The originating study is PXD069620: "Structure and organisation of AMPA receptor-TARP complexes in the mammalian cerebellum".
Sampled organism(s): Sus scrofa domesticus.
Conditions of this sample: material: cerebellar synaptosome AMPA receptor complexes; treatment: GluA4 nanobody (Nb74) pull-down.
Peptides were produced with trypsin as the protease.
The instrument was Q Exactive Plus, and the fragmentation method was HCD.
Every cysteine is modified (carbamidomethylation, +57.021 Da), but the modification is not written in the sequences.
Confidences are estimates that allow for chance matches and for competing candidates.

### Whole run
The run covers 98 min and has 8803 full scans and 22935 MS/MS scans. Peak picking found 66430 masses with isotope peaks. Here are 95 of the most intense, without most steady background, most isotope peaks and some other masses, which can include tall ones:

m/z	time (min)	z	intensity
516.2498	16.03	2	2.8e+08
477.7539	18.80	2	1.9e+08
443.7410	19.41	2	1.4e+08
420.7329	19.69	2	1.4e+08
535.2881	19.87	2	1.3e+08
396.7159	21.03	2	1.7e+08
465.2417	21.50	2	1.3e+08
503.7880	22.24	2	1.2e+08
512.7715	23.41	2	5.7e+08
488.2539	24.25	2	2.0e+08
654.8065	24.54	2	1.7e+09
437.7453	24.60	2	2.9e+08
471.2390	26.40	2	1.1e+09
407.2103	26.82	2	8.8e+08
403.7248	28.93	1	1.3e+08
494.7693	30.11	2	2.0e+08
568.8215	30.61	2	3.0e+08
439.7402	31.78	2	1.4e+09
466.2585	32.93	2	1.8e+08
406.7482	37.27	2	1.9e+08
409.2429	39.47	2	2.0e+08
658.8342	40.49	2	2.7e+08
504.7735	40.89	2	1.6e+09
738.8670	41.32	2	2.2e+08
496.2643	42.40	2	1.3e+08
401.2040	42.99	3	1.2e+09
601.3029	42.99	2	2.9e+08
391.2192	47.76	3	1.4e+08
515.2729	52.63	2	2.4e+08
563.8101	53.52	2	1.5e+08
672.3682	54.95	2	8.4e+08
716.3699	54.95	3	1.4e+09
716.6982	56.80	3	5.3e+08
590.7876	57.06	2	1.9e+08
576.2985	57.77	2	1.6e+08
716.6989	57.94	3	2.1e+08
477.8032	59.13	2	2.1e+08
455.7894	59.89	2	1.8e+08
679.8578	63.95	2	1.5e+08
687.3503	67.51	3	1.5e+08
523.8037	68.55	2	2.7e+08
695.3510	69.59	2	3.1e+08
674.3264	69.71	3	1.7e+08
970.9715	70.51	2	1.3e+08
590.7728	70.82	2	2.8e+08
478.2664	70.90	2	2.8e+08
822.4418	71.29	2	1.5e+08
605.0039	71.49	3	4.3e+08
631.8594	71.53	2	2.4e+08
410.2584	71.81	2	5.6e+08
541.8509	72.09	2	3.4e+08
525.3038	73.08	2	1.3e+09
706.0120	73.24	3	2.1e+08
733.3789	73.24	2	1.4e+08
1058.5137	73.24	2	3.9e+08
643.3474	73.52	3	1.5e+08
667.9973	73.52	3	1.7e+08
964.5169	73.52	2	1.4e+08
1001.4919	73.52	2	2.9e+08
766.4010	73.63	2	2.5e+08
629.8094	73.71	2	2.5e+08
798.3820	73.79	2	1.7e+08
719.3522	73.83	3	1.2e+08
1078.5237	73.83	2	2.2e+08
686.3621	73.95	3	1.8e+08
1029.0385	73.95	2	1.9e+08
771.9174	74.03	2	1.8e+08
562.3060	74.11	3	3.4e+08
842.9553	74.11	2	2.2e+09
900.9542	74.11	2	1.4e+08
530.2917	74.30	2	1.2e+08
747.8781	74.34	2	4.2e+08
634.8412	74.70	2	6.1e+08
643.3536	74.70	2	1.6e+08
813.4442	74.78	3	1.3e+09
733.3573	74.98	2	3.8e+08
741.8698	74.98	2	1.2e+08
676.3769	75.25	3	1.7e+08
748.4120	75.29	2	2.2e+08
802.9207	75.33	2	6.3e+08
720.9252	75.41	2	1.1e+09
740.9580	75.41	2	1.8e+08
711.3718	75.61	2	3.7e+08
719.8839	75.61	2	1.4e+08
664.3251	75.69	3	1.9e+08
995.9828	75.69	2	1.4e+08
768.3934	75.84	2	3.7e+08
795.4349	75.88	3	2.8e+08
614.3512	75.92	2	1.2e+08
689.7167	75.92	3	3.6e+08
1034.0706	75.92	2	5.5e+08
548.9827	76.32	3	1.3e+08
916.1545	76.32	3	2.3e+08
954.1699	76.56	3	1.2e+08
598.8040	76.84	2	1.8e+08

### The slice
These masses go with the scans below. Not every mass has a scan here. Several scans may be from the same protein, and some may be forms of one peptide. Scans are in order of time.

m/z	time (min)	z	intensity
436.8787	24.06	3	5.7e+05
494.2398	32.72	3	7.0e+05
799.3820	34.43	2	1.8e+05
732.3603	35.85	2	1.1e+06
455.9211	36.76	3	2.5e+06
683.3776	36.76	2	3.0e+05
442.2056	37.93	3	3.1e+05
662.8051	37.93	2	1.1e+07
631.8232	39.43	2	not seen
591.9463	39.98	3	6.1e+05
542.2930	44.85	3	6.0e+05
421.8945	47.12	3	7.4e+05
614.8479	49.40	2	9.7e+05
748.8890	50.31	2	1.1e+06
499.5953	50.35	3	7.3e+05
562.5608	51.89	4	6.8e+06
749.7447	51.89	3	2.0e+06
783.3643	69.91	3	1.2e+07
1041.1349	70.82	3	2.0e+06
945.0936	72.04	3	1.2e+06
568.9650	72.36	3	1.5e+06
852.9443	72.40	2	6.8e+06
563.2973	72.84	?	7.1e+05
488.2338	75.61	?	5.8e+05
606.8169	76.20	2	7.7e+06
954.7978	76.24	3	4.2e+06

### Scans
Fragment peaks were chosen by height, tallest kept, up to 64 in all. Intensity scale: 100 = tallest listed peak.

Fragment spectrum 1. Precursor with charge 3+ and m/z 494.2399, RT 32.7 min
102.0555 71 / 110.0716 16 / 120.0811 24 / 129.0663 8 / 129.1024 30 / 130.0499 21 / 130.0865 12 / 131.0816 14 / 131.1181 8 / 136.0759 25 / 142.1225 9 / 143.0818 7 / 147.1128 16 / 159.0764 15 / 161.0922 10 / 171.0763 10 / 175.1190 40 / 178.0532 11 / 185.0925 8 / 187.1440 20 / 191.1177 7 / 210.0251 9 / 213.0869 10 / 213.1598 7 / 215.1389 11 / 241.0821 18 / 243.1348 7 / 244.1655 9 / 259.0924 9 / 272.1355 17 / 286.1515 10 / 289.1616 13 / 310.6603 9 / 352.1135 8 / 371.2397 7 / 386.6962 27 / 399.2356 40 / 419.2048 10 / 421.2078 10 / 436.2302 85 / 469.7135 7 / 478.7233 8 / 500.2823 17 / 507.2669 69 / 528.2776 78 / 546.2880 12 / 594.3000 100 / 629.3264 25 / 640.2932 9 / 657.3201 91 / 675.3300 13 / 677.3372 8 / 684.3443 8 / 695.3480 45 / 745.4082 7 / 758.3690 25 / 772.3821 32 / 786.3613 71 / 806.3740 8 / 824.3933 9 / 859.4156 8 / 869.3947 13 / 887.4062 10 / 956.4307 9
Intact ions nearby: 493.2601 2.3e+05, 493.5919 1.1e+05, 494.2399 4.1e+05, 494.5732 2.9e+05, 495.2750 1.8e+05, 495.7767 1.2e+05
Proposed peptide: RELEEETSAFNR
Certainty: very strong, 99%
Lower-ranked matches: nothing close
Source protein: Septin (A0A173G6H3)
Marked peaks: {"immonium E": 102.0555, "immonium F": 120.0811, "internal-SA-CO": 131.0816, "internal-SA": 159.0764, "y1+": 175.1190, "b3-H2O++": 191.1177, "internal-EL-CO": 215.1389, "internal-EE-H2O": 241.0821, "internal-EL": 243.1348, "internal-EE": 259.0924, "y2-NH3+": 272.1355, "b2+": 286.1515, "y2+": 289.1616, "a3+": 371.2397, "b3+": 399.2356, "y3-NH3+": 419.2048, "y3+": 436.2302, "b8-H2O++": 478.7233, "a4+": 500.2823, "y4+": 507.2669, "b4+": 528.2776, "y5+": 594.3000, "a5+": 629.3264, "b5-NH3+": 640.2932, "b5+": 657.3201, "y6-H2O+": 677.3372, "y6+": 695.3480, "a6+": 758.3690, "b6+": 786.3613, "y7-H2O+": 806.3740, "y7+": 824.3933, "a7+": 859.4156, "b7-H2O+": 869.3947, "b7+": 887.4062, "b8-H2O+": 956.4307}

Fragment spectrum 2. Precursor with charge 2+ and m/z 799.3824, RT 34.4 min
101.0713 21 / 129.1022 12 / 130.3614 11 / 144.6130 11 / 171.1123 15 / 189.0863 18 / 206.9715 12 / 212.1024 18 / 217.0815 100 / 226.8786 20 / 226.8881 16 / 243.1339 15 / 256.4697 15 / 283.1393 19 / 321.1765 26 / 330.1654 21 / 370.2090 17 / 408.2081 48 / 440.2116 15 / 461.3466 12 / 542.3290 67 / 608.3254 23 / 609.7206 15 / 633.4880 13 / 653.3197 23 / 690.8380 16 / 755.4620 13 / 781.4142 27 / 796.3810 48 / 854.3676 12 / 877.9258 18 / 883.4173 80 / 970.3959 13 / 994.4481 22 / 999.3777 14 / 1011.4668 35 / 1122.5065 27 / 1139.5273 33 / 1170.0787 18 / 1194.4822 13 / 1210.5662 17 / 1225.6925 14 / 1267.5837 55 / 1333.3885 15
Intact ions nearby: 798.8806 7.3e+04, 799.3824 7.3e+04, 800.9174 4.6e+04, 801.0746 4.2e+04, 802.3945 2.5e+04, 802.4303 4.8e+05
Proposed peptide: SEIGAQQSGMSLSSSK as its M+1 isotope
Certainty: very strong, 99%
Lower-ranked matches: nothing close
Source protein: Septin (A0A173G6H3)
Marked peaks: {"immonium Q": 101.0713, "y1-H2O+": 129.1022, "internal-IG": 171.1123, "a2+": 189.0863, "b2+": 217.0815, "internal-EI": 243.1339, "y3+": 321.1765, "b3+": 330.1654, "internal-IGAQ": 370.2090, "y4+": 408.2081, "b5-H2O+": 440.2116, "y6+": 608.3254, "y14++": 690.8380, "y8+": 796.3810, "y9+": 883.4173, "y10-NH3+": 994.4481, "y10+": 1011.4668, "y11-NH3+": 1122.5065, "y11+": 1139.5273, "y12+": 1210.5662, "y13+": 1267.5837}

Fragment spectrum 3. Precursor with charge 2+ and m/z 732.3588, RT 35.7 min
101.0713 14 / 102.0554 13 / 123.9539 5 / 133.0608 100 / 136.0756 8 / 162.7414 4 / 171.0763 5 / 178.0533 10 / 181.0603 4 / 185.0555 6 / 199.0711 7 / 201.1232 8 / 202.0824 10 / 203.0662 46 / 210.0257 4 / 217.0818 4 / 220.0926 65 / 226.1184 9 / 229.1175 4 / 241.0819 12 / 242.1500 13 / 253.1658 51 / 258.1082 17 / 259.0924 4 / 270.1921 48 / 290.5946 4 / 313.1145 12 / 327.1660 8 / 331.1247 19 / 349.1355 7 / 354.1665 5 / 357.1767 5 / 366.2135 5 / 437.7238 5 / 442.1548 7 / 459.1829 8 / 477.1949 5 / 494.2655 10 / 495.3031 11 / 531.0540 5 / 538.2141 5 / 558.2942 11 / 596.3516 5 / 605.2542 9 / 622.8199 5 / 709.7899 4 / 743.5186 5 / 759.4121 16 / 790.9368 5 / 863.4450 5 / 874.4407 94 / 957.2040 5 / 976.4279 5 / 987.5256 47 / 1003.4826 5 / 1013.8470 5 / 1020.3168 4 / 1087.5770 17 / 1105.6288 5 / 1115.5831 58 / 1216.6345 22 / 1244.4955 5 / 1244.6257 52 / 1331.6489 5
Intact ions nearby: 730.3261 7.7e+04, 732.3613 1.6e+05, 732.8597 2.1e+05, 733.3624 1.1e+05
Proposed peptide: LRPQTYDLQESN
Certainty: very strong, 99%
Lower-ranked matches: nothing close
Source protein: Septin (A0A173G6H3)
Marked peaks: {"immonium Q": 101.0713, "immonium E": 102.0554, "y1+": 133.0608, "immonium Y": 136.0756, "internal-ES-H2O": 199.0711, "internal-DL-CO": 201.1232, "y2-H2O+": 202.0824, "y2-NH3+": 203.0662, "internal-ES": 217.0818, "y2+": 220.0926, "internal-PQ": 226.1184, "internal-DL": 229.1175, "internal-LQ": 242.1500, "b2-NH3+": 253.1658, "internal-QE": 258.1082, "b2+": 270.1921, "internal-PQT": 327.1660, "y3-H2O+": 331.1247, "y3+": 349.1355, "internal-DLQ": 357.1767, "b7++": 437.7238, "y4-H2O+": 459.1829, "y4+": 477.1949, "b8++": 494.2655, "b4+": 495.3031, "b9++": 558.2942, "b5+": 596.3516, "internal-PQTYD": 605.2542, "b10++": 622.8199, "b6+": 759.4121, "b7+": 874.4407, "b8+": 987.5256, "b9+": 1115.5831, "a10+": 1216.6345, "b10+": 1244.6257, "b11+": 1331.6489}

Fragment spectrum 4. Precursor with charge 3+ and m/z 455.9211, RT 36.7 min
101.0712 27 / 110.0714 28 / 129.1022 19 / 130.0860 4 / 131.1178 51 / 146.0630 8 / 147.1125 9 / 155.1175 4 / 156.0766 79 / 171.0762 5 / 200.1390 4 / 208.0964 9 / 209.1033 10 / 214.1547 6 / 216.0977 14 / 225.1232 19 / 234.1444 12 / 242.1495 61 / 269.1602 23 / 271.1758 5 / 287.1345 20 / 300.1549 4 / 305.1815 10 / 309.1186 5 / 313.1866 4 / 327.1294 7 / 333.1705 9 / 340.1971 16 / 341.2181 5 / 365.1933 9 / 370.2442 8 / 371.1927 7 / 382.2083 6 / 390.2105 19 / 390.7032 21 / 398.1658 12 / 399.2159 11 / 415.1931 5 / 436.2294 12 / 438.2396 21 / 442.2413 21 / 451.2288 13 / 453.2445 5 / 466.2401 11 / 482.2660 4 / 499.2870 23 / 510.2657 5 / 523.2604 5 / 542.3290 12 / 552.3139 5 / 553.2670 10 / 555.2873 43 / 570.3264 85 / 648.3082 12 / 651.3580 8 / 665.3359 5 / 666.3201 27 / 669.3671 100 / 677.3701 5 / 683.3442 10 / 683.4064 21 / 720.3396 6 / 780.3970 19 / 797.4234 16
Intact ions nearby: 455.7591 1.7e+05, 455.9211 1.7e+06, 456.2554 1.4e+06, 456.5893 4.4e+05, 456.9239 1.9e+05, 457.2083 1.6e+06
Proposed peptide: KAAVEALQSQALH
Certainty: very strong, 99%
Lower-ranked matches: nothing close
Source protein: Septin (A0A173G6H3)
Marked peaks: {"immonium Q": 101.0712, "immonium H": 110.0714, "y1+": 156.0766, "b2+": 200.1390, "internal-AAV": 242.1495, "y2+": 269.1602, "b3+": 271.1758, "internal-SQA": 287.1345, "internal-AVE": 300.1549, "internal-ALQ": 313.1866, "y6-H2O++": 333.1705, "y3+": 340.1971, "b4+": 370.2442, "internal-AAVE": 371.1927, "internal-QSQA": 415.1931, "y4-NH3+": 451.2288, "b5+": 499.2870, "a6+": 542.3290, "b6-H2O+": 552.3139, "y5+": 555.2873, "b6+": 570.3264, "y6-H2O+": 665.3359, "y6-NH3+": 666.3201, "y6+": 683.3442, "b7+": 683.4064}

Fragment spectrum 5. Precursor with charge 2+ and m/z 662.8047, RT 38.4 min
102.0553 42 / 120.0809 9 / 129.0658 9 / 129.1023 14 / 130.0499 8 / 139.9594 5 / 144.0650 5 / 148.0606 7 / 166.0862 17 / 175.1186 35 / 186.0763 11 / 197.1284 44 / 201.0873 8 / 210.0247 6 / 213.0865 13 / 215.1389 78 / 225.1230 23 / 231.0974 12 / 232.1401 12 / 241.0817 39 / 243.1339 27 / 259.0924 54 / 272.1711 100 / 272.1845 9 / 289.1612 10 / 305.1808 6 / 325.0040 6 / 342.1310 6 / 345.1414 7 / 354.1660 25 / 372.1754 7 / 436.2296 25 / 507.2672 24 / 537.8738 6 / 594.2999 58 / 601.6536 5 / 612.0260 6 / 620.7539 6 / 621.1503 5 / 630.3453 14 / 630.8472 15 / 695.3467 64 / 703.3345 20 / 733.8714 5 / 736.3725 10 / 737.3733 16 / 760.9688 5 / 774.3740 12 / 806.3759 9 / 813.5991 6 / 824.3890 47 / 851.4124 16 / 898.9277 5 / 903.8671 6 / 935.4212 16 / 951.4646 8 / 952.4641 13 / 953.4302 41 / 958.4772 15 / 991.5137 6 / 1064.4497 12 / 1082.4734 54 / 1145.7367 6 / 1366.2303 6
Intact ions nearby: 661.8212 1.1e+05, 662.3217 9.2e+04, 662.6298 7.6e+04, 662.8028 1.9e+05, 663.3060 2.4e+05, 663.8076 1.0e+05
Against scan 1, the neutral mass is about 156.10 Da lighter. Recurring here: that scan's y1+, y2+, y3+, y4+, y5+, y6+ and y7+. Shifted by that mass: scan 1's b3+ to 243.1339 (b2+ here), b4+ to 372.1754 (b3+ here).
Proposed peptide: ELEEETSAFNR
Certainty: very strong, 99%
Lower-ranked matches: nothing close
Source protein: Septin (A0A173G6H3)
Marked peaks: {"a1+": 102.0553, "immonium F": 120.0809, "y1+": 175.1186, "internal-ET-H2O": 213.0865, "a2+": 215.1389, "b2-H2O+": 225.1230, "internal-ET": 231.0974, "internal-EE-H2O": 241.0817, "b2+": 243.1339, "internal-EE": 259.0924, "y2+": 289.1612, "b3-H2O+": 354.1660, "b3+": 372.1754, "y3+": 436.2296, "y4+": 507.2672, "y5+": 594.2999, "y6+": 695.3467, "y7-H2O+": 806.3759, "y7+": 824.3890, "y8-H2O+": 935.4212, "y8+": 953.4302, "y9+": 1082.4734}

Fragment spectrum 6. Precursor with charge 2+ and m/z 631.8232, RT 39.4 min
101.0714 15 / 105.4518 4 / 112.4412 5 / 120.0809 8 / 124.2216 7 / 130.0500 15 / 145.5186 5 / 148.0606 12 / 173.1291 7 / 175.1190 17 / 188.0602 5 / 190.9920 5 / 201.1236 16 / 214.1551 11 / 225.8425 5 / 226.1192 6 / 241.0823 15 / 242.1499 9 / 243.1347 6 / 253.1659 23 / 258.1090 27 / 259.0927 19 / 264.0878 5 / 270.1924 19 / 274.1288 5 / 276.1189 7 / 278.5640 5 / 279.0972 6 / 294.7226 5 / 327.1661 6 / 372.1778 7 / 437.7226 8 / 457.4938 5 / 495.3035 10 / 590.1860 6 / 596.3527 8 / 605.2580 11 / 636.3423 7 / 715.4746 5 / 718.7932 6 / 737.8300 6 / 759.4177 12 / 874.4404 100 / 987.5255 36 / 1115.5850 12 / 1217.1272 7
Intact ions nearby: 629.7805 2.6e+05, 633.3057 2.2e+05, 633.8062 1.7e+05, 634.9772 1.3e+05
Against scan 3, the neutral mass is about 201.07 Da lighter. Shared peaks include scan 3's b2+, b4+, b5+, b6+, b7+, b7++, b8+ and b9+. Moved by the same mass: that scan's y3+ to 148.0606 (y1+ here), y4+ to 276.1189 (y2+ here).
Proposed peptide: LRPQTYDLQE
Certainty: very strong, 99%
Lower-ranked matches: nothing close
Source protein: Septin (A0A173G6H3)
Marked peaks: {"immonium Q": 101.0714, "y1-H2O+": 130.0500, "y1+": 148.0606, "internal-LQ-CO": 214.1551, "internal-PQ": 226.1192, "internal-LQ": 242.1499, "b2-NH3+": 253.1659, "y2-H2O+": 258.1090, "y2-NH3+": 259.0927, "b2+": 270.1924, "y2+": 276.1189, "internal-YD": 279.0972, "internal-PQT": 327.1661, "y3-NH3+": 372.1778, "b7++": 437.7226, "b4+": 495.3035, "b5+": 596.3527, "internal-PQTYD": 605.2580, "b6+": 759.4177, "b7+": 874.4404, "b8+": 987.5255, "b9+": 1115.5850}

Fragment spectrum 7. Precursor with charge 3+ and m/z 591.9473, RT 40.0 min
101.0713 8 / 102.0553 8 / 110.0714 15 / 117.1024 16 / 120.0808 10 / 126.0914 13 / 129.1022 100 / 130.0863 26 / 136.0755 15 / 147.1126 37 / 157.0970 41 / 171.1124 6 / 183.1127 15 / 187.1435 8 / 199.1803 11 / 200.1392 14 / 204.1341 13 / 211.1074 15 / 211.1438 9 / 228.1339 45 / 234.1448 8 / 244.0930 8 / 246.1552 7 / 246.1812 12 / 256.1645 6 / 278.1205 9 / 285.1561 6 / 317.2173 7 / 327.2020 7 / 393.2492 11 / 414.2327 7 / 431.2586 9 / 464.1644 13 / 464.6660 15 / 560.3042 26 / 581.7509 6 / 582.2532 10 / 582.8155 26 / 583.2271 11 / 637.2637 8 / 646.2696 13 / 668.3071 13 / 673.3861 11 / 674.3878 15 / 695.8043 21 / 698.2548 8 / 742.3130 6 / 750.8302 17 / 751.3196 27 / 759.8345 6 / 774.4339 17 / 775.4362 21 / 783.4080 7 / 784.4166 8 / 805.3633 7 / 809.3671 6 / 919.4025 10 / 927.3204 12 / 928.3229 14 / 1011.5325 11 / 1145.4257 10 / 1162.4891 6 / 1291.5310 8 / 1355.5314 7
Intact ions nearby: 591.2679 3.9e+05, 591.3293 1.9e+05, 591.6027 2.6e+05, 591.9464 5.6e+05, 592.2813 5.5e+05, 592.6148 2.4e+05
Proposed peptide: GVVQVENENHCDFVK
Certainty: very strong, 99%
Lower-ranked matches: nothing close
Source protein: Septin (A0A173G6H3)
Marked peaks: {"immonium Q": 101.0713, "immonium E": 102.0553, "immonium H": 110.0714, "immonium F": 120.0808, "a2+": 129.1022, "y1-NH3+": 130.0863, "y1+": 147.1126, "b2+": 157.0970, "internal-VQ-CO": 200.1392, "internal-VQ": 228.1339, "internal-EN": 244.0930, "y2+": 246.1812, "b3+": 256.1645, "internal-VVQ": 327.2020, "y3+": 393.2492, "y9++": 581.7509, "y10-H2O++": 637.2637, "y10++": 646.2696, "y5+": 668.3071, "y11++": 695.8043, "y12-H2O++": 750.8302, "y12-NH3++": 751.3196, "y12++": 759.8345, "y6+": 805.3633, "y13++": 809.3671, "y7+": 919.4025, "y9+": 1162.4891, "y10+": 1291.5310}

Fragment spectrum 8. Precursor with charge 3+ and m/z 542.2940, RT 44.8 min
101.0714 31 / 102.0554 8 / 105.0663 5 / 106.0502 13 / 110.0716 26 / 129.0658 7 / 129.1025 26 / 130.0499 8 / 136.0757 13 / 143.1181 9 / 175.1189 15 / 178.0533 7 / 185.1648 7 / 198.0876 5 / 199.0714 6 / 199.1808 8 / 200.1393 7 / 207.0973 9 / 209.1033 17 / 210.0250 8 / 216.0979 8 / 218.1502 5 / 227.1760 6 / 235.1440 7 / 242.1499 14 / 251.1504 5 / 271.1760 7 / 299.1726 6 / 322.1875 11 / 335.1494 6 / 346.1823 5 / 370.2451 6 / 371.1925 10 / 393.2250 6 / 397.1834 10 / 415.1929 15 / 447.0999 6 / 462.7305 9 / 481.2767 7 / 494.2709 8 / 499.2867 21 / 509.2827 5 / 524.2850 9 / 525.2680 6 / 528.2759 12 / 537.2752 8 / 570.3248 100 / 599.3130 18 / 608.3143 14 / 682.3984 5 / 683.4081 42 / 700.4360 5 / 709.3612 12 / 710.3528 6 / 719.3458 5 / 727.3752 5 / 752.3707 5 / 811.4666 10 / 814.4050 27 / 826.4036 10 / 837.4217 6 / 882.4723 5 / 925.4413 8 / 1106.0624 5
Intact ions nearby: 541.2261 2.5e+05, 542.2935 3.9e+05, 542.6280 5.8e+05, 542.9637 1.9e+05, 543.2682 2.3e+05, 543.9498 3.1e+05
Compared with scan 4, the neutral mass is about 259.12 Da heavier. Shared peaks include scan 4's b2+, b3+, b4+, b5+, b6+ and b7+. Moved by the same mass: that scan's y1+ to 415.1929 (y4+ here), y2+ to 528.2759 (y5+ here), y3+ to 599.3130 (y6+ here), y5+ to 814.4050 (y8+ here).
Proposed peptide: KAAVEALQSQALHATS
Certainty: very strong, 99%
Lower-ranked matches: nothing close
Source protein: Septin (A0A173G6H3)
Marked peaks: {"immonium Q": 101.0714, "immonium E": 102.0554, "y1+": 106.0502, "immonium H": 110.0716, "internal-QS-H2O": 198.0876, "b2+": 200.1393, "y2+": 207.0973, "internal-HA": 209.1033, "internal-QS": 216.0979, "internal-LQ": 242.1499, "internal-LH": 251.1504, "b3+": 271.1760, "internal-ALH": 322.1875, "b4+": 370.2451, "internal-AAVE": 371.1925, "internal-ALHA": 393.2250, "y4-H2O+": 397.1834, "y4+": 415.1929, "y9-H2O++": 462.7305, "b5-H2O+": 481.2767, "b5+": 499.2867, "y5+": 528.2759, "b6+": 570.3248, "y6+": 599.3130, "b7+": 683.4081, "y7-H2O+": 709.3612, "y7-NH3+": 710.3528, "y7+": 727.3752, "b8+": 811.4666, "y8+": 814.4050, "y9-NH3+": 925.4413}

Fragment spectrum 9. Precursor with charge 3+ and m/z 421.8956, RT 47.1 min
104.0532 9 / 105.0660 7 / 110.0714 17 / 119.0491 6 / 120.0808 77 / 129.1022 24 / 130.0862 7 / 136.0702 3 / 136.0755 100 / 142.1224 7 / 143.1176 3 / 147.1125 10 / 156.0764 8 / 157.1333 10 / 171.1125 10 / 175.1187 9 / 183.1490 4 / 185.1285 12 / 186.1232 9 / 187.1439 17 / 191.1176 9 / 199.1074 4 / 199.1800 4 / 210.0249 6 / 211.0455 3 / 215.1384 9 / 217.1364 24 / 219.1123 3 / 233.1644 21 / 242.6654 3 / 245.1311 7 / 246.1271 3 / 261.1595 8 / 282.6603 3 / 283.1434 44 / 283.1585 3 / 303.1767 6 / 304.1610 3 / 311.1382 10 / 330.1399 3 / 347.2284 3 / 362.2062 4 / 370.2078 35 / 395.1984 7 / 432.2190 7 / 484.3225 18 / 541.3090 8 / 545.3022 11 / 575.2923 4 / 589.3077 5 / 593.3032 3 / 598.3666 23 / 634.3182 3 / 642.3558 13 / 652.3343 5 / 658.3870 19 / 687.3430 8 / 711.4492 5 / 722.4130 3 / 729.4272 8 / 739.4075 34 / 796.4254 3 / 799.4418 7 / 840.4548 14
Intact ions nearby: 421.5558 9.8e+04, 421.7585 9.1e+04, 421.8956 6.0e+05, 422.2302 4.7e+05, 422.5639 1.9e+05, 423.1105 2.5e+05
Proposed peptide: YFITPTGHSLK
Certainty: very strong, 99%
Lower-ranked matches: nothing close
Source protein: Septin (A0A173G6H3)
Marked peaks: {"immonium H": 110.0714, "immonium F": 120.0808, "y1-H2O+": 129.1022, "y1-NH3+": 130.0862, "immonium Y": 136.0755, "y1+": 147.1125, "internal-TP-CO": 171.1125, "internal-IT-CO": 187.1439, "internal-TP": 199.1074, "internal-IT": 215.1384, "internal-FI-CO": 233.1644, "internal-FI": 261.1595, "a2+": 283.1434, "b2+": 311.1382, "y3+": 347.2284, "internal-FIT": 362.2062, "y7++": 370.2078, "y5+": 541.3090, "internal-PTGHSL": 593.3032, "y6+": 642.3558, "y7+": 739.4075, "y8+": 840.4548}

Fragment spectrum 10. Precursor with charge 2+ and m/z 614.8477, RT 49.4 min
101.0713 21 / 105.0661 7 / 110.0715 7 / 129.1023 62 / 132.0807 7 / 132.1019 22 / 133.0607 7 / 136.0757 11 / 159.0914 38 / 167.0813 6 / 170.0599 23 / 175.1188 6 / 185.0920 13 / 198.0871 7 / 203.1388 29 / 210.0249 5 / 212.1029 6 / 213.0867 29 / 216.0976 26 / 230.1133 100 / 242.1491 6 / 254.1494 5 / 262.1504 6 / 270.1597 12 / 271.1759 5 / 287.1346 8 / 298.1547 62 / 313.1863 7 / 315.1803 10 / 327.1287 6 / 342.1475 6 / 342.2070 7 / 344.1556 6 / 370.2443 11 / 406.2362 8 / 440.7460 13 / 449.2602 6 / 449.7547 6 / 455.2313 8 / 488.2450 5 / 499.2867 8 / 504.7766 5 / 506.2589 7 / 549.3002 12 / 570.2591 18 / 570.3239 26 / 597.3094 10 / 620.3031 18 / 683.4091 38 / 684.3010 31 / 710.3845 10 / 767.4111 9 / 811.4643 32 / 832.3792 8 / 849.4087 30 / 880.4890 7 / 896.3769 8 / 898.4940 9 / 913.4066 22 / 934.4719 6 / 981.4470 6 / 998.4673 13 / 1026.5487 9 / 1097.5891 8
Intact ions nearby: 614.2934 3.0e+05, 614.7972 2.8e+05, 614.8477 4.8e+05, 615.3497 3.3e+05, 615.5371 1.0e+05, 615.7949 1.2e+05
Relative to scan 4, this peptide measures about 137.06 Da lighter. Recurring here: scan 4's b3+, b4+, b5+, b6+ and b7+. Shifted by that mass: that scan's y2+ to 132.1019 (y1+ here), y3+ to 203.1388 (y2+ here).
Proposed peptide: KAAVEALQSQAL
Certainty: very strong, 99%
Lower-ranked matches: nothing close
Source protein: Septin (A0A173G6H3)
Marked peaks: {"immonium Q": 101.0713, "y1+": 132.1019, "y2+": 203.1388, "internal-AAV": 242.1491, "b3-NH3+": 254.1494, "b3+": 271.1759, "internal-SQA": 287.1346, "y3-H2O+": 313.1863, "b7++": 342.2070, "internal-QSQ": 344.1556, "b4+": 370.2443, "b8++": 406.2362, "b9-H2O++": 440.7460, "b9++": 449.7547, "b5+": 499.2867, "b10-H2O++": 504.7766, "b11++": 549.3002, "b6+": 570.3239, "b7+": 683.4091, "b8+": 811.4643, "b9-H2O+": 880.4890, "b9+": 898.4940, "b10+": 1026.5487, "b11+": 1097.5891}

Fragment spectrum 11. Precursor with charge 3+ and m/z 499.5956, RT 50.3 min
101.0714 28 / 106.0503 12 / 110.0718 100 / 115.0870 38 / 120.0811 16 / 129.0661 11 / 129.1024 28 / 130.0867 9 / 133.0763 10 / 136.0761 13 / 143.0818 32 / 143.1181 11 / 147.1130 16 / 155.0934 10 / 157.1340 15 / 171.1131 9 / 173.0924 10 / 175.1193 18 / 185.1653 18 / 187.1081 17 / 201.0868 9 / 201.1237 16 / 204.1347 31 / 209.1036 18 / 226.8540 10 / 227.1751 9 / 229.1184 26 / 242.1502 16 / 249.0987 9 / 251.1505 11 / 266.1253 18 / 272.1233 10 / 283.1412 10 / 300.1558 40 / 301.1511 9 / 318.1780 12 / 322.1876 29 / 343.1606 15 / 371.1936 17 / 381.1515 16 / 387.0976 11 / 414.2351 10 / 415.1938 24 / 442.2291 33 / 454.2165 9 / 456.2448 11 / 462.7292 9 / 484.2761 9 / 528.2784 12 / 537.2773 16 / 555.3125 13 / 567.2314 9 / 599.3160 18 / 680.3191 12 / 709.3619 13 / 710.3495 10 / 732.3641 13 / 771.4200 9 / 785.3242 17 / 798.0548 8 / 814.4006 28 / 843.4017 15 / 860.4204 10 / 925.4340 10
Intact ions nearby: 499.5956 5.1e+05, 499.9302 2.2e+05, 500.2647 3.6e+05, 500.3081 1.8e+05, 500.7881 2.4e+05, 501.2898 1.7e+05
Compared with scan 8, the neutral mass is about 128.10 Da lighter. The peaks in common include that scan's y1+, y4+, y5+, y6+ and y8+. Shifted by that mass: scan 8's b3+ to 143.0818 (b2+ here), b4+ to 242.1502 (b3+ here), b5+ to 371.1936 (b4+ here), b6+ to 442.2291 (b5+ here), b7+ to 555.3125 (b6+ here).
Proposed peptide: AAVEALQSQALHATS
Certainty: very strong, 99%
Lower-ranked matches: nothing close
Source protein: Septin (A0A173G6H3)
Marked peaks: {"immonium Q": 101.0714, "y1+": 106.0503, "immonium H": 110.0718, "a2+": 115.0870, "b2+": 143.0818, "b3+": 242.1502, "internal-AVE": 300.1558, "internal-ALH": 322.1876, "b4+": 371.1936, "a5+": 414.2351, "y4+": 415.1938, "b5+": 442.2291, "y9-H2O++": 462.7292, "y5+": 528.2784, "b6+": 555.3125, "y6+": 599.3160, "y7-H2O+": 709.3619, "y7-NH3+": 710.3495, "y8+": 814.4006, "y9-NH3+": 925.4340}

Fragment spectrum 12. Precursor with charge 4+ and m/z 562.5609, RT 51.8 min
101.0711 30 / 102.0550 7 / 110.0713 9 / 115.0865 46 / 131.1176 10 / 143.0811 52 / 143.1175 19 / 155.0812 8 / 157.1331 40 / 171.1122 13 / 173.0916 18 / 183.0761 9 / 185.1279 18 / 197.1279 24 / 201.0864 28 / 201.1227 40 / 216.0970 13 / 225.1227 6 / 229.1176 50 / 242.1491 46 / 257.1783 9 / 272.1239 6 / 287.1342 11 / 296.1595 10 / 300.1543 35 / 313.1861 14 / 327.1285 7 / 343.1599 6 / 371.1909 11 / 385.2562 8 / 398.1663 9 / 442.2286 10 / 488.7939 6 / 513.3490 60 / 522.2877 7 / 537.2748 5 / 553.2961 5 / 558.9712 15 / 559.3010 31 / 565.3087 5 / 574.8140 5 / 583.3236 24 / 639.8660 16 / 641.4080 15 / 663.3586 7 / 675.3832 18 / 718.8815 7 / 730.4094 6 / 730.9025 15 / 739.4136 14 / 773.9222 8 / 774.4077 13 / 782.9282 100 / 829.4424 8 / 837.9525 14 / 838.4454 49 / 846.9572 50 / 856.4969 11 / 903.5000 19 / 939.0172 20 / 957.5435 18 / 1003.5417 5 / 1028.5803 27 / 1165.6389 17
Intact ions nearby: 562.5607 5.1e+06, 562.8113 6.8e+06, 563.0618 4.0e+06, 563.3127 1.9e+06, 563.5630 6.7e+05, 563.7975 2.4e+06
Relative to scan 11, the neutral mass is about 750.45 Da heavier. Shared peaks include that scan's b2+, b3+, b4+ and b5+. Shifted by that mass: that scan's y1+ to 856.4969 (y7+ here), y4+ to 1165.6389 (y10+ here).
Proposed peptide: AAVEALQSQALHATSQQPLRK
Certainty: very strong, 99%
Lower-ranked matches: nothing close
Source protein: Septin (A0A173G6H3)
Marked peaks: {"immonium Q": 101.0711, "immonium E": 102.0550, "immonium H": 110.0713, "a2+": 115.0865, "b2+": 143.0811, "internal-AV-CO": 143.1175, "internal-AT-H2O": 155.0812, "internal-AL-CO": 157.1331, "internal-AV": 171.1122, "internal-AT": 173.0916, "internal-EA-H2O": 183.0761, "internal-AL": 185.1279, "internal-EA": 201.0864, "internal-VE-CO": 201.1227, "internal-QS": 216.0970, "internal-VE": 229.1176, "b3+": 242.1491, "y4++": 257.1783, "internal-SQA": 287.1342, "internal-AVE": 300.1543, "internal-ALQ": 313.1861, "b4+": 371.1909, "b5+": 442.2286, "y4+": 513.3490, "y14+++": 522.2877, "y10-NH3++": 574.8140, "y10++": 583.3236, "y11++": 639.8660, "y5+": 641.4080, "y12++": 675.3832, "y13-H2O++": 730.4094, "y13-NH3++": 730.9025, "y13++": 739.4136, "y14-H2O++": 773.9222, "y14++": 782.9282, "y15-H2O++": 837.9525, "y15-NH3++": 838.4454, "y15++": 846.9572, "y7+": 856.4969, "y16++": 903.5000, "y17++": 939.0172, "y8+": 957.5435, "y18++": 1003.5417, "y9+": 1028.5803, "y10+": 1165.6389}

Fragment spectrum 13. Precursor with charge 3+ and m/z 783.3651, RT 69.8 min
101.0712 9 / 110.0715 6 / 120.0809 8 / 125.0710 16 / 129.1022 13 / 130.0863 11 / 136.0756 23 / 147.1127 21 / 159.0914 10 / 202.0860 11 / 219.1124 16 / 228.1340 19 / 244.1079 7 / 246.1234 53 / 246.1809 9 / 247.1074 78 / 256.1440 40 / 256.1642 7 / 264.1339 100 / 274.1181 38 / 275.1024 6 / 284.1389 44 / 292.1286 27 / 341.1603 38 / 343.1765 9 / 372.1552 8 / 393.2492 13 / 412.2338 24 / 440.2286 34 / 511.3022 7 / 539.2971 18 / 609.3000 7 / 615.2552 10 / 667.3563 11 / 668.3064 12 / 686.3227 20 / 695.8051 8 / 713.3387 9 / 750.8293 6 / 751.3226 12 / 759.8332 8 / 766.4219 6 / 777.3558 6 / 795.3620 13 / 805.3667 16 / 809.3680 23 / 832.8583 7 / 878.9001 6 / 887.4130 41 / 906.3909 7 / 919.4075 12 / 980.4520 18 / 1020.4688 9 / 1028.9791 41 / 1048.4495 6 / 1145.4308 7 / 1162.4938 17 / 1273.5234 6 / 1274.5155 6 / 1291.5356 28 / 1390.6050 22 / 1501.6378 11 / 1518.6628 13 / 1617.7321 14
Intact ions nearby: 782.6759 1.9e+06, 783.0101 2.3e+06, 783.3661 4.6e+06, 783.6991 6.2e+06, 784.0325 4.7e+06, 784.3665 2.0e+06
Relative to scan 7, this peptide measures about 574.25 Da heavier. The peaks in common include that scan's y5+, y6+, y7+, y9+, y10+, y11++, y12++ and y13++.
Proposed peptide: QYPWGVVQVENENHCDFVK
Certainty: very strong, 99%
Lower-ranked matches: nothing close
Source protein: Septin (A0A173G6H3)
Marked peaks: {"a1+": 101.0712, "immonium H": 110.0715, "immonium F": 120.0809, "y1-H2O+": 129.1022, "y1-NH3+": 130.0863, "immonium Y": 136.0756, "y1+": 147.1127, "immonium W": 159.0914, "internal-VQ": 228.1340, "internal-WG": 244.1079, "y2+": 246.1809, "internal-PW-CO": 256.1440, "internal-GVV": 256.1642, "a2+": 264.1339, "b2-H2O+": 274.1181, "b2-NH3+": 275.1024, "internal-PW": 284.1389, "b2+": 292.1286, "internal-PWG": 341.1603, "internal-WGV": 343.1765, "b3-NH3+": 372.1552, "y3+": 393.2492, "internal-PWGV": 440.2286, "internal-PWGVV": 539.2971, "b5-NH3+": 615.2552, "internal-PWGVVQ": 667.3563, "y5+": 668.3064, "y17+++": 686.3227, "y11++": 695.8051, "b6-H2O+": 713.3387, "y12-H2O++": 750.8293, "y12-NH3++": 751.3226, "y12++": 759.8332, "parent-H2O+++": 777.3558, "y6+": 805.3667, "y13++": 809.3680, "y15-NH3++": 878.9001, "y15++": 887.4130, "y7+": 919.4075, "y16++": 980.4520, "y17-NH3++": 1020.4688, "y17++": 1028.9791, "y8+": 1048.4495, "y9+": 1162.4938, "y10-H2O+": 1273.5234, "y10-NH3+": 1274.5155, "y10+": 1291.5356, "y11+": 1390.6050, "y12-NH3+": 1501.6378, "y12+": 1518.6628, "y13+": 1617.7321}

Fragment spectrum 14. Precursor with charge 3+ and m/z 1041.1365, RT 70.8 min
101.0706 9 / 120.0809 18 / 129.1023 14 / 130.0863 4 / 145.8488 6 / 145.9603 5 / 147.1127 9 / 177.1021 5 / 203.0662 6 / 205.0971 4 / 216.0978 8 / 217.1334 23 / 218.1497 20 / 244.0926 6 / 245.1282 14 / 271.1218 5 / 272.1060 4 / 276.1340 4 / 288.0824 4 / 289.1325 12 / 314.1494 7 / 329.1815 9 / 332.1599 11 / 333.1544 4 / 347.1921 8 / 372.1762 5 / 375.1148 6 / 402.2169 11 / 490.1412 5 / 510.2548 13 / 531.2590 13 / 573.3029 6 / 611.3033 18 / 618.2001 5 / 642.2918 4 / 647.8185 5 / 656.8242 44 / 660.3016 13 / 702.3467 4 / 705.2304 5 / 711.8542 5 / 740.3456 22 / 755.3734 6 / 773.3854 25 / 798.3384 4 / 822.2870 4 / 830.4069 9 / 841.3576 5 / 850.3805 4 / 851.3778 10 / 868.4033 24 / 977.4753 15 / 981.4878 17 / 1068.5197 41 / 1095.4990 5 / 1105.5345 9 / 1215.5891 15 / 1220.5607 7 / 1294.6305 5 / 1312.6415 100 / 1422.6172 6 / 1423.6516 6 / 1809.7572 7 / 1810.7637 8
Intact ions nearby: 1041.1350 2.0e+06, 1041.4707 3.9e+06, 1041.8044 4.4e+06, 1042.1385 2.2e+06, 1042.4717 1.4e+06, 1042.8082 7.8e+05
Proposed peptide: CKLEELGFQDSDGDSQPFSLQETYEAK
Certainty: very strong, 99%
Lower-ranked matches: nothing close
Source protein: Septin (A0A173G6H3)
Marked peaks: {"immonium Q": 101.0706, "immonium F": 120.0809, "y1-H2O+": 129.1023, "y1-NH3+": 130.0863, "y1+": 147.1127, "internal-GF-CO": 177.1021, "internal-DS": 203.0662, "internal-GF": 205.0971, "internal-SQ": 216.0978, "internal-PF-CO": 217.1334, "y2+": 218.1497, "internal-QD": 244.0926, "internal-PF": 245.1282, "b2-H2O+": 271.1218, "b2-NH3+": 272.1060, "internal-FQ": 276.1340, "internal-DGD": 288.0824, "b2+": 289.1325, "internal-PFS-H2O": 314.1494, "y3-H2O+": 329.1815, "internal-PFS": 332.1599, "internal-GFQ": 333.1544, "y3+": 347.1921, "internal-LEE": 372.1762, "internal-DSDG": 375.1148, "b3+": 402.2169, "y4+": 510.2548, "b4+": 531.2590, "internal-PFSLQ": 573.3029, "y5+": 611.3033, "b5-H2O+": 642.2918, "y11-H2O++": 647.8185, "y11++": 656.8242, "b5+": 660.3016, "internal-PFSLQE": 702.3467, "y12-H2O++": 711.8542, "y6+": 740.3456, "b6-H2O+": 755.3734, "b6+": 773.3854, "b7+": 830.4069, "b15++": 841.3576, "y7-NH3+": 851.3778, "y7+": 868.4033, "b8+": 977.4753, "y8+": 981.4878, "y9+": 1068.5197, "b9+": 1105.5345, "y10+": 1215.5891, "b10+": 1220.5607, "y11-H2O+": 1294.6305, "y11+": 1312.6415, "b12+": 1422.6172, "b16+": 1809.7572, "b16+ M+1": 1810.7637}

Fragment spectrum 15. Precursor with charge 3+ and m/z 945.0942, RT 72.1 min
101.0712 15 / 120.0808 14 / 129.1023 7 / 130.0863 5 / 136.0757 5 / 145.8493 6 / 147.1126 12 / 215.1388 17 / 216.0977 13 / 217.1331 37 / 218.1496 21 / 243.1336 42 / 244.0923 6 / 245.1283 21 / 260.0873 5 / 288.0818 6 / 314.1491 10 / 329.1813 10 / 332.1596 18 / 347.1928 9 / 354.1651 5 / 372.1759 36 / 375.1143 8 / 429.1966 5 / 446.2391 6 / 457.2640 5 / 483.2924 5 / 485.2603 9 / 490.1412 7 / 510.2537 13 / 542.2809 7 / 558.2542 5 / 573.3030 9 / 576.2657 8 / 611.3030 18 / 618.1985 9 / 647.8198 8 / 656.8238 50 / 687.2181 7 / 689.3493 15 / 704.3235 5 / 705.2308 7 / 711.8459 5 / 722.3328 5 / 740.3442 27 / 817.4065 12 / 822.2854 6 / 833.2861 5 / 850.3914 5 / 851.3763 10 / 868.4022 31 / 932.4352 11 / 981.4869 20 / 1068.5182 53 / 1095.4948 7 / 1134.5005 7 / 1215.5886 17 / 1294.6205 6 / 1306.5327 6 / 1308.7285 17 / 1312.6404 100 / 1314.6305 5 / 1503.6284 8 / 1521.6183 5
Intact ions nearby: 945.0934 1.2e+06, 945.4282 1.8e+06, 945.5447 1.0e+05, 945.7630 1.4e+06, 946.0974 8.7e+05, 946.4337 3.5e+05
Relative to scan 14, this peptide measures about 288.13 Da lighter. Recurring here: scan 14's y5+, y6+, y7+, y8+, y9+, y10+, y11+ and y11++. Shifted by that mass: that scan's b4+ to 243.1336 (b2+ here), b5+ to 372.1759 (b3+ here), b6+ to 485.2603 (b4+ here), b7+ to 542.2809 (b5+ here), b8+ to 689.3493 (b6+ here).
Proposed peptide: LEELGFQDSDGDSQPFSLQETYEAK
Certainty: very strong, 99%
Lower-ranked matches: nothing close
Source protein: Septin (A0A173G6H3)
Marked peaks: {"immonium Q": 101.0712, "immonium F": 120.0808, "y1-H2O+": 129.1023, "y1-NH3+": 130.0863, "immonium Y": 136.0757, "y1+": 147.1126, "a2+": 215.1388, "internal-SQ": 216.0977, "internal-PF-CO": 217.1331, "y2+": 218.1496, "b2+": 243.1336, "internal-QD": 244.0923, "internal-PF": 245.1283, "internal-SDG": 260.0873, "internal-DGD": 288.0818, "internal-PFS-H2O": 314.1491, "y3-H2O+": 329.1813, "internal-PFS": 332.1596, "y3+": 347.1928, "b3-H2O+": 354.1651, "b3+": 372.1759, "internal-DSDG": 375.1143, "internal-EELG": 429.1966, "internal-LGFQ": 446.2391, "a4+": 457.2640, "b4+": 485.2603, "y4+": 510.2537, "b5+": 542.2809, "internal-PFSLQ": 573.3030, "y5+": 611.3030, "y11-H2O++": 647.8198, "y11++": 656.8238, "b6+": 689.3493, "y12-H2O++": 711.8459, "y6-H2O+": 722.3328, "y6+": 740.3442, "b7+": 817.4065, "y15++": 850.3914, "y7-NH3+": 851.3763, "y7+": 868.4022, "b8+": 932.4352, "y8+": 981.4869, "y9+": 1068.5182, "b10+": 1134.5005, "y10+": 1215.5886, "y11-H2O+": 1294.6205, "b12+": 1306.5327, "y11+": 1312.6404, "b14-H2O+": 1503.6284, "b14+": 1521.6183}

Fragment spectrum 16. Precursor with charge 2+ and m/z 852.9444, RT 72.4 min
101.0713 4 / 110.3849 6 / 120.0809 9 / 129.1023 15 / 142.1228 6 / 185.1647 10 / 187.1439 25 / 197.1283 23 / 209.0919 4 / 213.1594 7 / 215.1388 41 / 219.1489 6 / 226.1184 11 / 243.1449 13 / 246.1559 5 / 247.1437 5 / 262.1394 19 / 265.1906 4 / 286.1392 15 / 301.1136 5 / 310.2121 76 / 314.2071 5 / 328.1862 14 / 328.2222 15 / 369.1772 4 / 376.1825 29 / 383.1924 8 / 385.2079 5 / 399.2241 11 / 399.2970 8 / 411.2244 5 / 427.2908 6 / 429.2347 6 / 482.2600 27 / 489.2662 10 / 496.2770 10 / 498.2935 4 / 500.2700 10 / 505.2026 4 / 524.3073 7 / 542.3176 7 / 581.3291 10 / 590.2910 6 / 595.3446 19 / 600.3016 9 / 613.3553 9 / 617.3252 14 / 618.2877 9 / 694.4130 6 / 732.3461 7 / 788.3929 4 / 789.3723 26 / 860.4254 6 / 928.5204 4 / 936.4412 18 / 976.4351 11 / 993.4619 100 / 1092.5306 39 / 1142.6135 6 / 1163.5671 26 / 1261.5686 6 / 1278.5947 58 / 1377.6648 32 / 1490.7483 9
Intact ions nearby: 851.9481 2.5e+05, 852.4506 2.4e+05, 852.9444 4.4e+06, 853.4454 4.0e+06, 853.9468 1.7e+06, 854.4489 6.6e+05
Proposed peptide: LTIVDAVGFGDQINKD
Certainty: very strong, 99%
Lower-ranked matches: nothing close
Source protein: Septin (A0A173G6H3)
Marked peaks: {"immonium Q": 101.0713, "immonium F": 120.0809, "internal-IV-CO": 185.1647, "a2+": 187.1439, "b2-H2O+": 197.1283, "internal-IV": 213.1594, "b2+": 215.1388, "internal-NK": 243.1449, "y2+": 262.1394, "internal-VDA": 286.1392, "internal-GDQ": 301.1136, "b3-H2O+": 310.2121, "internal-TIV": 314.2071, "internal-IVD": 328.1862, "b3+": 328.2222, "y3+": 376.1825, "internal-VDAV": 385.2079, "internal-IVDA": 399.2241, "a4+": 399.2970, "b4+": 427.2908, "internal-TIVD": 429.2347, "y4+": 489.2662, "b5-H2O+": 524.3073, "b5+": 542.3176, "b6-H2O+": 595.3446, "y5-NH3+": 600.3016, "b6+": 613.3553, "y5+": 617.3252, "b7-H2O+": 694.4130, "y6+": 732.3461, "y7+": 789.3723, "y8+": 936.4412, "y9-NH3+": 976.4351, "y9+": 993.4619, "y10+": 1092.5306, "y11+": 1163.5671, "y12-NH3+": 1261.5686, "y12+": 1278.5947, "y13+": 1377.6648, "y14+": 1490.7483}

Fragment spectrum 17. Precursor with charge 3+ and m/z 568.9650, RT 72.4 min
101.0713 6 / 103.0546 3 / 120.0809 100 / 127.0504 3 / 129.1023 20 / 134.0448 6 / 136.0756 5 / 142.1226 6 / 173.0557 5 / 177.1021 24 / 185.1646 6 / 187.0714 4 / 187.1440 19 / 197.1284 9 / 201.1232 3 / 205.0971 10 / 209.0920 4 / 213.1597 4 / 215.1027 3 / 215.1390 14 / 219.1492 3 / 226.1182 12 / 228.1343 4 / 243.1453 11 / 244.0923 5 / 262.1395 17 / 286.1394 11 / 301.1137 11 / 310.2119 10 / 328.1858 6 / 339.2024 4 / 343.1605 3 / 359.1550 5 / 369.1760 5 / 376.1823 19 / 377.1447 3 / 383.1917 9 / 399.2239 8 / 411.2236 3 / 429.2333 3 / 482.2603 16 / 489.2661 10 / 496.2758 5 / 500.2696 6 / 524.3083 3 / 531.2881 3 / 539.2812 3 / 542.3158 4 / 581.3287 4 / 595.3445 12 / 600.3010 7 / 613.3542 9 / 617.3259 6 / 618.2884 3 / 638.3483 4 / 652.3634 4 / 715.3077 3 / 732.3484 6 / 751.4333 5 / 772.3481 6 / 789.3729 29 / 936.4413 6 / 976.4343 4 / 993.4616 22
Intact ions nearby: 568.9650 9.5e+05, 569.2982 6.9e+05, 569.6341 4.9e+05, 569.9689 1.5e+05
Same neutral mass as scan 16, in a different charge state and at about the same time. Shared peaks include that scan's y2+, y3+, y4+, y5+, y6+, y7+, y8+ and y9+.
Proposed peptide: LTIVDAVGFGDQINKD
Certainty: very strong, 99%
Lower-ranked matches: nothing close
Source protein: Septin (A0A173G6H3)
Marked peaks: {"immonium Q": 101.0713, "immonium F": 120.0809, "y1+": 134.0448, "internal-GD": 173.0557, "internal-GF-CO": 177.1021, "internal-IV-CO": 185.1646, "internal-DA": 187.0714, "a2+": 187.1440, "b2-H2O+": 197.1284, "internal-GF": 205.0971, "internal-IV": 213.1597, "internal-VD": 215.1027, "b2+": 215.1390, "internal-IN": 228.1343, "internal-NK": 243.1453, "internal-DQ": 244.0923, "y2+": 262.1395, "internal-VDA": 286.1394, "internal-GDQ": 301.1137, "b3-H2O+": 310.2119, "internal-IVD": 328.1858, "internal-DAVG": 343.1605, "y3-NH3+": 359.1550, "y3+": 376.1823, "internal-GFGD": 377.1447, "internal-IVDA": 399.2239, "internal-TIVD": 429.2333, "y4+": 489.2661, "b5-H2O+": 524.3083, "b5+": 542.3158, "b6-H2O+": 595.3445, "y5-NH3+": 600.3010, "b6+": 613.3542, "y5+": 617.3259, "y6+": 732.3484, "b8-H2O+": 751.4333, "y7-NH3+": 772.3481, "y7+": 789.3729, "y8+": 936.4413, "y9-NH3+": 976.4343, "y9+": 993.4616}

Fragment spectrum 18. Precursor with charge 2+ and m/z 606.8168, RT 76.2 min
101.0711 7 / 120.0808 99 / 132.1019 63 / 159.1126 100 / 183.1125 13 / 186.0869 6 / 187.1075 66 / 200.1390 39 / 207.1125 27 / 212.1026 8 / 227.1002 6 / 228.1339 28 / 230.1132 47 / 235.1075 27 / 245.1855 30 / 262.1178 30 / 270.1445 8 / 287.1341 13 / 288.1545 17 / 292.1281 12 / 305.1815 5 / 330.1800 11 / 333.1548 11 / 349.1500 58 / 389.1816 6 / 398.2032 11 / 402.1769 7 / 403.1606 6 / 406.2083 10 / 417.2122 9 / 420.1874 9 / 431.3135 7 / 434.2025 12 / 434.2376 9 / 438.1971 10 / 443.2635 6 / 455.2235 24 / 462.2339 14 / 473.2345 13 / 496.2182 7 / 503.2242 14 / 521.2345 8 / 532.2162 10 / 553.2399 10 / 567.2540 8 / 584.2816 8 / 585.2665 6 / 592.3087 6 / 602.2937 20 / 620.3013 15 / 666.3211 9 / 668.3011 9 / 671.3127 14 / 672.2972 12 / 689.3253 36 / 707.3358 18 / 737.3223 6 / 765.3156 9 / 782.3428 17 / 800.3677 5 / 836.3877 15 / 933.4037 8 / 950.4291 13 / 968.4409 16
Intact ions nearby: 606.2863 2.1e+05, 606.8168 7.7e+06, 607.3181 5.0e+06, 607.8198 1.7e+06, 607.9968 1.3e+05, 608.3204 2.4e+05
Proposed peptide: SVTQGFSFNIL
Certainty: very strong, 99%
Lower-ranked matches: nothing close
Source protein: Septin (A0A173G6H3)
Marked peaks: {"immonium Q": 101.0711, "immonium F": 120.0808, "y1+": 132.1019, "a2+": 159.1126, "internal-QG": 186.0869, "b2+": 187.1075, "internal-NI-CO": 200.1390, "internal-FS-CO": 207.1125, "internal-TQ-H2O": 212.1026, "internal-NI": 228.1339, "internal-TQ": 230.1132, "internal-FS": 235.1075, "y2+": 245.1855, "internal-FN": 262.1178, "b3-H2O+": 270.1445, "internal-TQG": 287.1341, "b3+": 288.1545, "internal-GFS": 292.1281, "internal-QGF": 333.1548, "internal-SFN": 349.1500, "b4-H2O+": 398.2032, "internal-QGFS": 420.1874, "internal-TQGF": 434.2025, "b5-H2O+": 455.2235, "internal-SFNI": 462.2339, "b5+": 473.2345, "internal-FSFN": 496.2182, "a6+": 592.3087, "b6-H2O+": 602.2937, "b6+": 620.3013, "b7-H2O+": 689.3253, "b7+": 707.3358, "b8-H2O+": 836.3877, "b9-H2O+": 950.4291, "b9+": 968.4409}

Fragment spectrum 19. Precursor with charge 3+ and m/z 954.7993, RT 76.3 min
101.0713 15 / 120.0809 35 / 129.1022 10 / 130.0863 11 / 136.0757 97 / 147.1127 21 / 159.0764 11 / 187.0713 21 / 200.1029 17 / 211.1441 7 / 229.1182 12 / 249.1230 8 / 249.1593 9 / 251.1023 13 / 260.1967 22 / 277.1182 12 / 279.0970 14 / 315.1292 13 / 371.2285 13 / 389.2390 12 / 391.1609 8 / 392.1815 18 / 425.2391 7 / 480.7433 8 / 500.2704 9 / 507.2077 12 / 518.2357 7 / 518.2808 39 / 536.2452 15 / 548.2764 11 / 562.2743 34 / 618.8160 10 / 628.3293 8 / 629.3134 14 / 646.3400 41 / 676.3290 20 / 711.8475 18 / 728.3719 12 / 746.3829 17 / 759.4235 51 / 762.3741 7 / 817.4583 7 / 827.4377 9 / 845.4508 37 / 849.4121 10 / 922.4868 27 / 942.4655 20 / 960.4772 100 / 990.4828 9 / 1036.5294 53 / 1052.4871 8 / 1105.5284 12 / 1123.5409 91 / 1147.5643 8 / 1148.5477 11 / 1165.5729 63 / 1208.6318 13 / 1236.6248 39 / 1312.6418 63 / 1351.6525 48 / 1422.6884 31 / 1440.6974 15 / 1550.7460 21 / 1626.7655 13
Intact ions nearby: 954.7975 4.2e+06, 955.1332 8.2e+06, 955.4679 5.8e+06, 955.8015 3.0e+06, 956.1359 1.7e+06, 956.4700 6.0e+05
Proposed peptide: ESYRPIVDYIDAQFENYLQEELK
Certainty: very strong, 99%
Lower-ranked matches: nothing close
Source protein: Septin (A0A173G6H3)
Marked peaks: {"immonium Q": 101.0713, "immonium F": 120.0809, "y1-H2O+": 129.1022, "y1-NH3+": 130.0863, "immonium Y": 136.0757, "y1+": 147.1127, "internal-DA-CO": 159.0764, "internal-DA": 187.0713, "internal-AQ": 200.1029, "internal-PI": 211.1441, "internal-ID": 229.1182, "internal-FE-CO": 249.1230, "internal-SY": 251.1023, "y2+": 260.1967, "internal-FE": 277.1182, "internal-DY": 279.0970, "internal-DAQ": 315.1292, "y3-H2O+": 371.2285, "y3+": 389.2390, "internal-FEN": 391.1609, "internal-DYI": 392.1815, "internal-PIVD": 425.2391, "b8++": 480.7433, "y4-H2O+": 500.2704, "internal-DYID": 507.2077, "b4-H2O+": 518.2357, "y4+": 518.2808, "b4+": 536.2452, "b9++": 562.2743, "b10++": 618.8160, "y5-H2O+": 628.3293, "y5-NH3+": 629.3134, "y5+": 646.3400, "b11++": 676.3290, "b12++": 711.8475, "b6-H2O+": 728.3719, "b6+": 746.3829, "y6+": 759.4235, "a7+": 817.4583, "b7-H2O+": 827.4377, "b7+": 845.4508, "b14++": 849.4121, "y7+": 922.4868, "b8-H2O+": 942.4655, "b8+": 960.4772, "y8+": 1036.5294, "b17++": 1052.4871, "b9-H2O+": 1105.5284, "b9+": 1123.5409, "y9-H2O+": 1147.5643, "y9-NH3+": 1148.5477, "y9+": 1165.5729, "a10+": 1208.6318, "b10+": 1236.6248, "y10+": 1312.6418, "b11+": 1351.6525, "b12+": 1422.6884, "y11+": 1440.6974, "b13+": 1550.7460, "y13+": 1626.7655}

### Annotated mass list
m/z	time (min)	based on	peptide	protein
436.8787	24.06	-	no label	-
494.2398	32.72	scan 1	RELEEETSAFNR	Septin (A0A173G6H3)
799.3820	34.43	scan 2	SEIGAQQSGMSLSSSK as its M+1 isotope	Septin (A0A173G6H3)
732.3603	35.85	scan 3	LRPQTYDLQESN	Septin (A0A173G6H3)
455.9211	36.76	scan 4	KAAVEALQSQALH	Septin (A0A173G6H3)
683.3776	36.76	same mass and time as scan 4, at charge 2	KAAVEALQSQALH	Septin (A0A173G6H3)
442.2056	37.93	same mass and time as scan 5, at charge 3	ELEEETSAFNR	Septin (A0A173G6H3)
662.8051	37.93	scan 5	ELEEETSAFNR	Septin (A0A173G6H3)
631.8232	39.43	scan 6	LRPQTYDLQE	Septin (A0A173G6H3)
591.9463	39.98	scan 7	GVVQVENENHCDFVK	Septin (A0A173G6H3)
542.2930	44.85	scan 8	KAAVEALQSQALHATS	Septin (A0A173G6H3)
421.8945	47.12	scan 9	YFITPTGHSLK	Septin (A0A173G6H3)
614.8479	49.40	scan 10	KAAVEALQSQAL	Septin (A0A173G6H3)
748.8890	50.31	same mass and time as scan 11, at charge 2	AAVEALQSQALHATS	Septin (A0A173G6H3)
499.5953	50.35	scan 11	AAVEALQSQALHATS	Septin (A0A173G6H3)
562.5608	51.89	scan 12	AAVEALQSQALHATSQQPLRK	Septin (A0A173G6H3)
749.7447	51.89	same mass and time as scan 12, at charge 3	AAVEALQSQALHATSQQPLRK	Septin (A0A173G6H3)
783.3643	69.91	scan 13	QYPWGVVQVENENHCDFVK	Septin (A0A173G6H3)
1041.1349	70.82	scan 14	CKLEELGFQDSDGDSQPFSLQETYEAK	Septin (A0A173G6H3)
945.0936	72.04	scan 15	LEELGFQDSDGDSQPFSLQETYEAK	Septin (A0A173G6H3)
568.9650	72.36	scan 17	LTIVDAVGFGDQINKD	Septin (A0A173G6H3)
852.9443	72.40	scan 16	LTIVDAVGFGDQINKD	Septin (A0A173G6H3)
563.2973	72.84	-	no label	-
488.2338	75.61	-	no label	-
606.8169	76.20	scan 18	SVTQGFSFNIL	Septin (A0A173G6H3)
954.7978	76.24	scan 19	ESYRPIVDYIDAQFENYLQEELK	Septin (A0A173G6H3)

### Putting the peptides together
- Scans 1, 2, 3, 4, 5, 6, 7, 8, 9, 10, 11, 12, 13, 14, 15, 16, 17, 18 and 19: 18 peptides of Septin (A0A173G6H3). These scans cover residues 38-48, 83-94, 99-137, 155-165, 257-275, 303-329, 389-400, 402-423 and 431-446 of its 483 residues.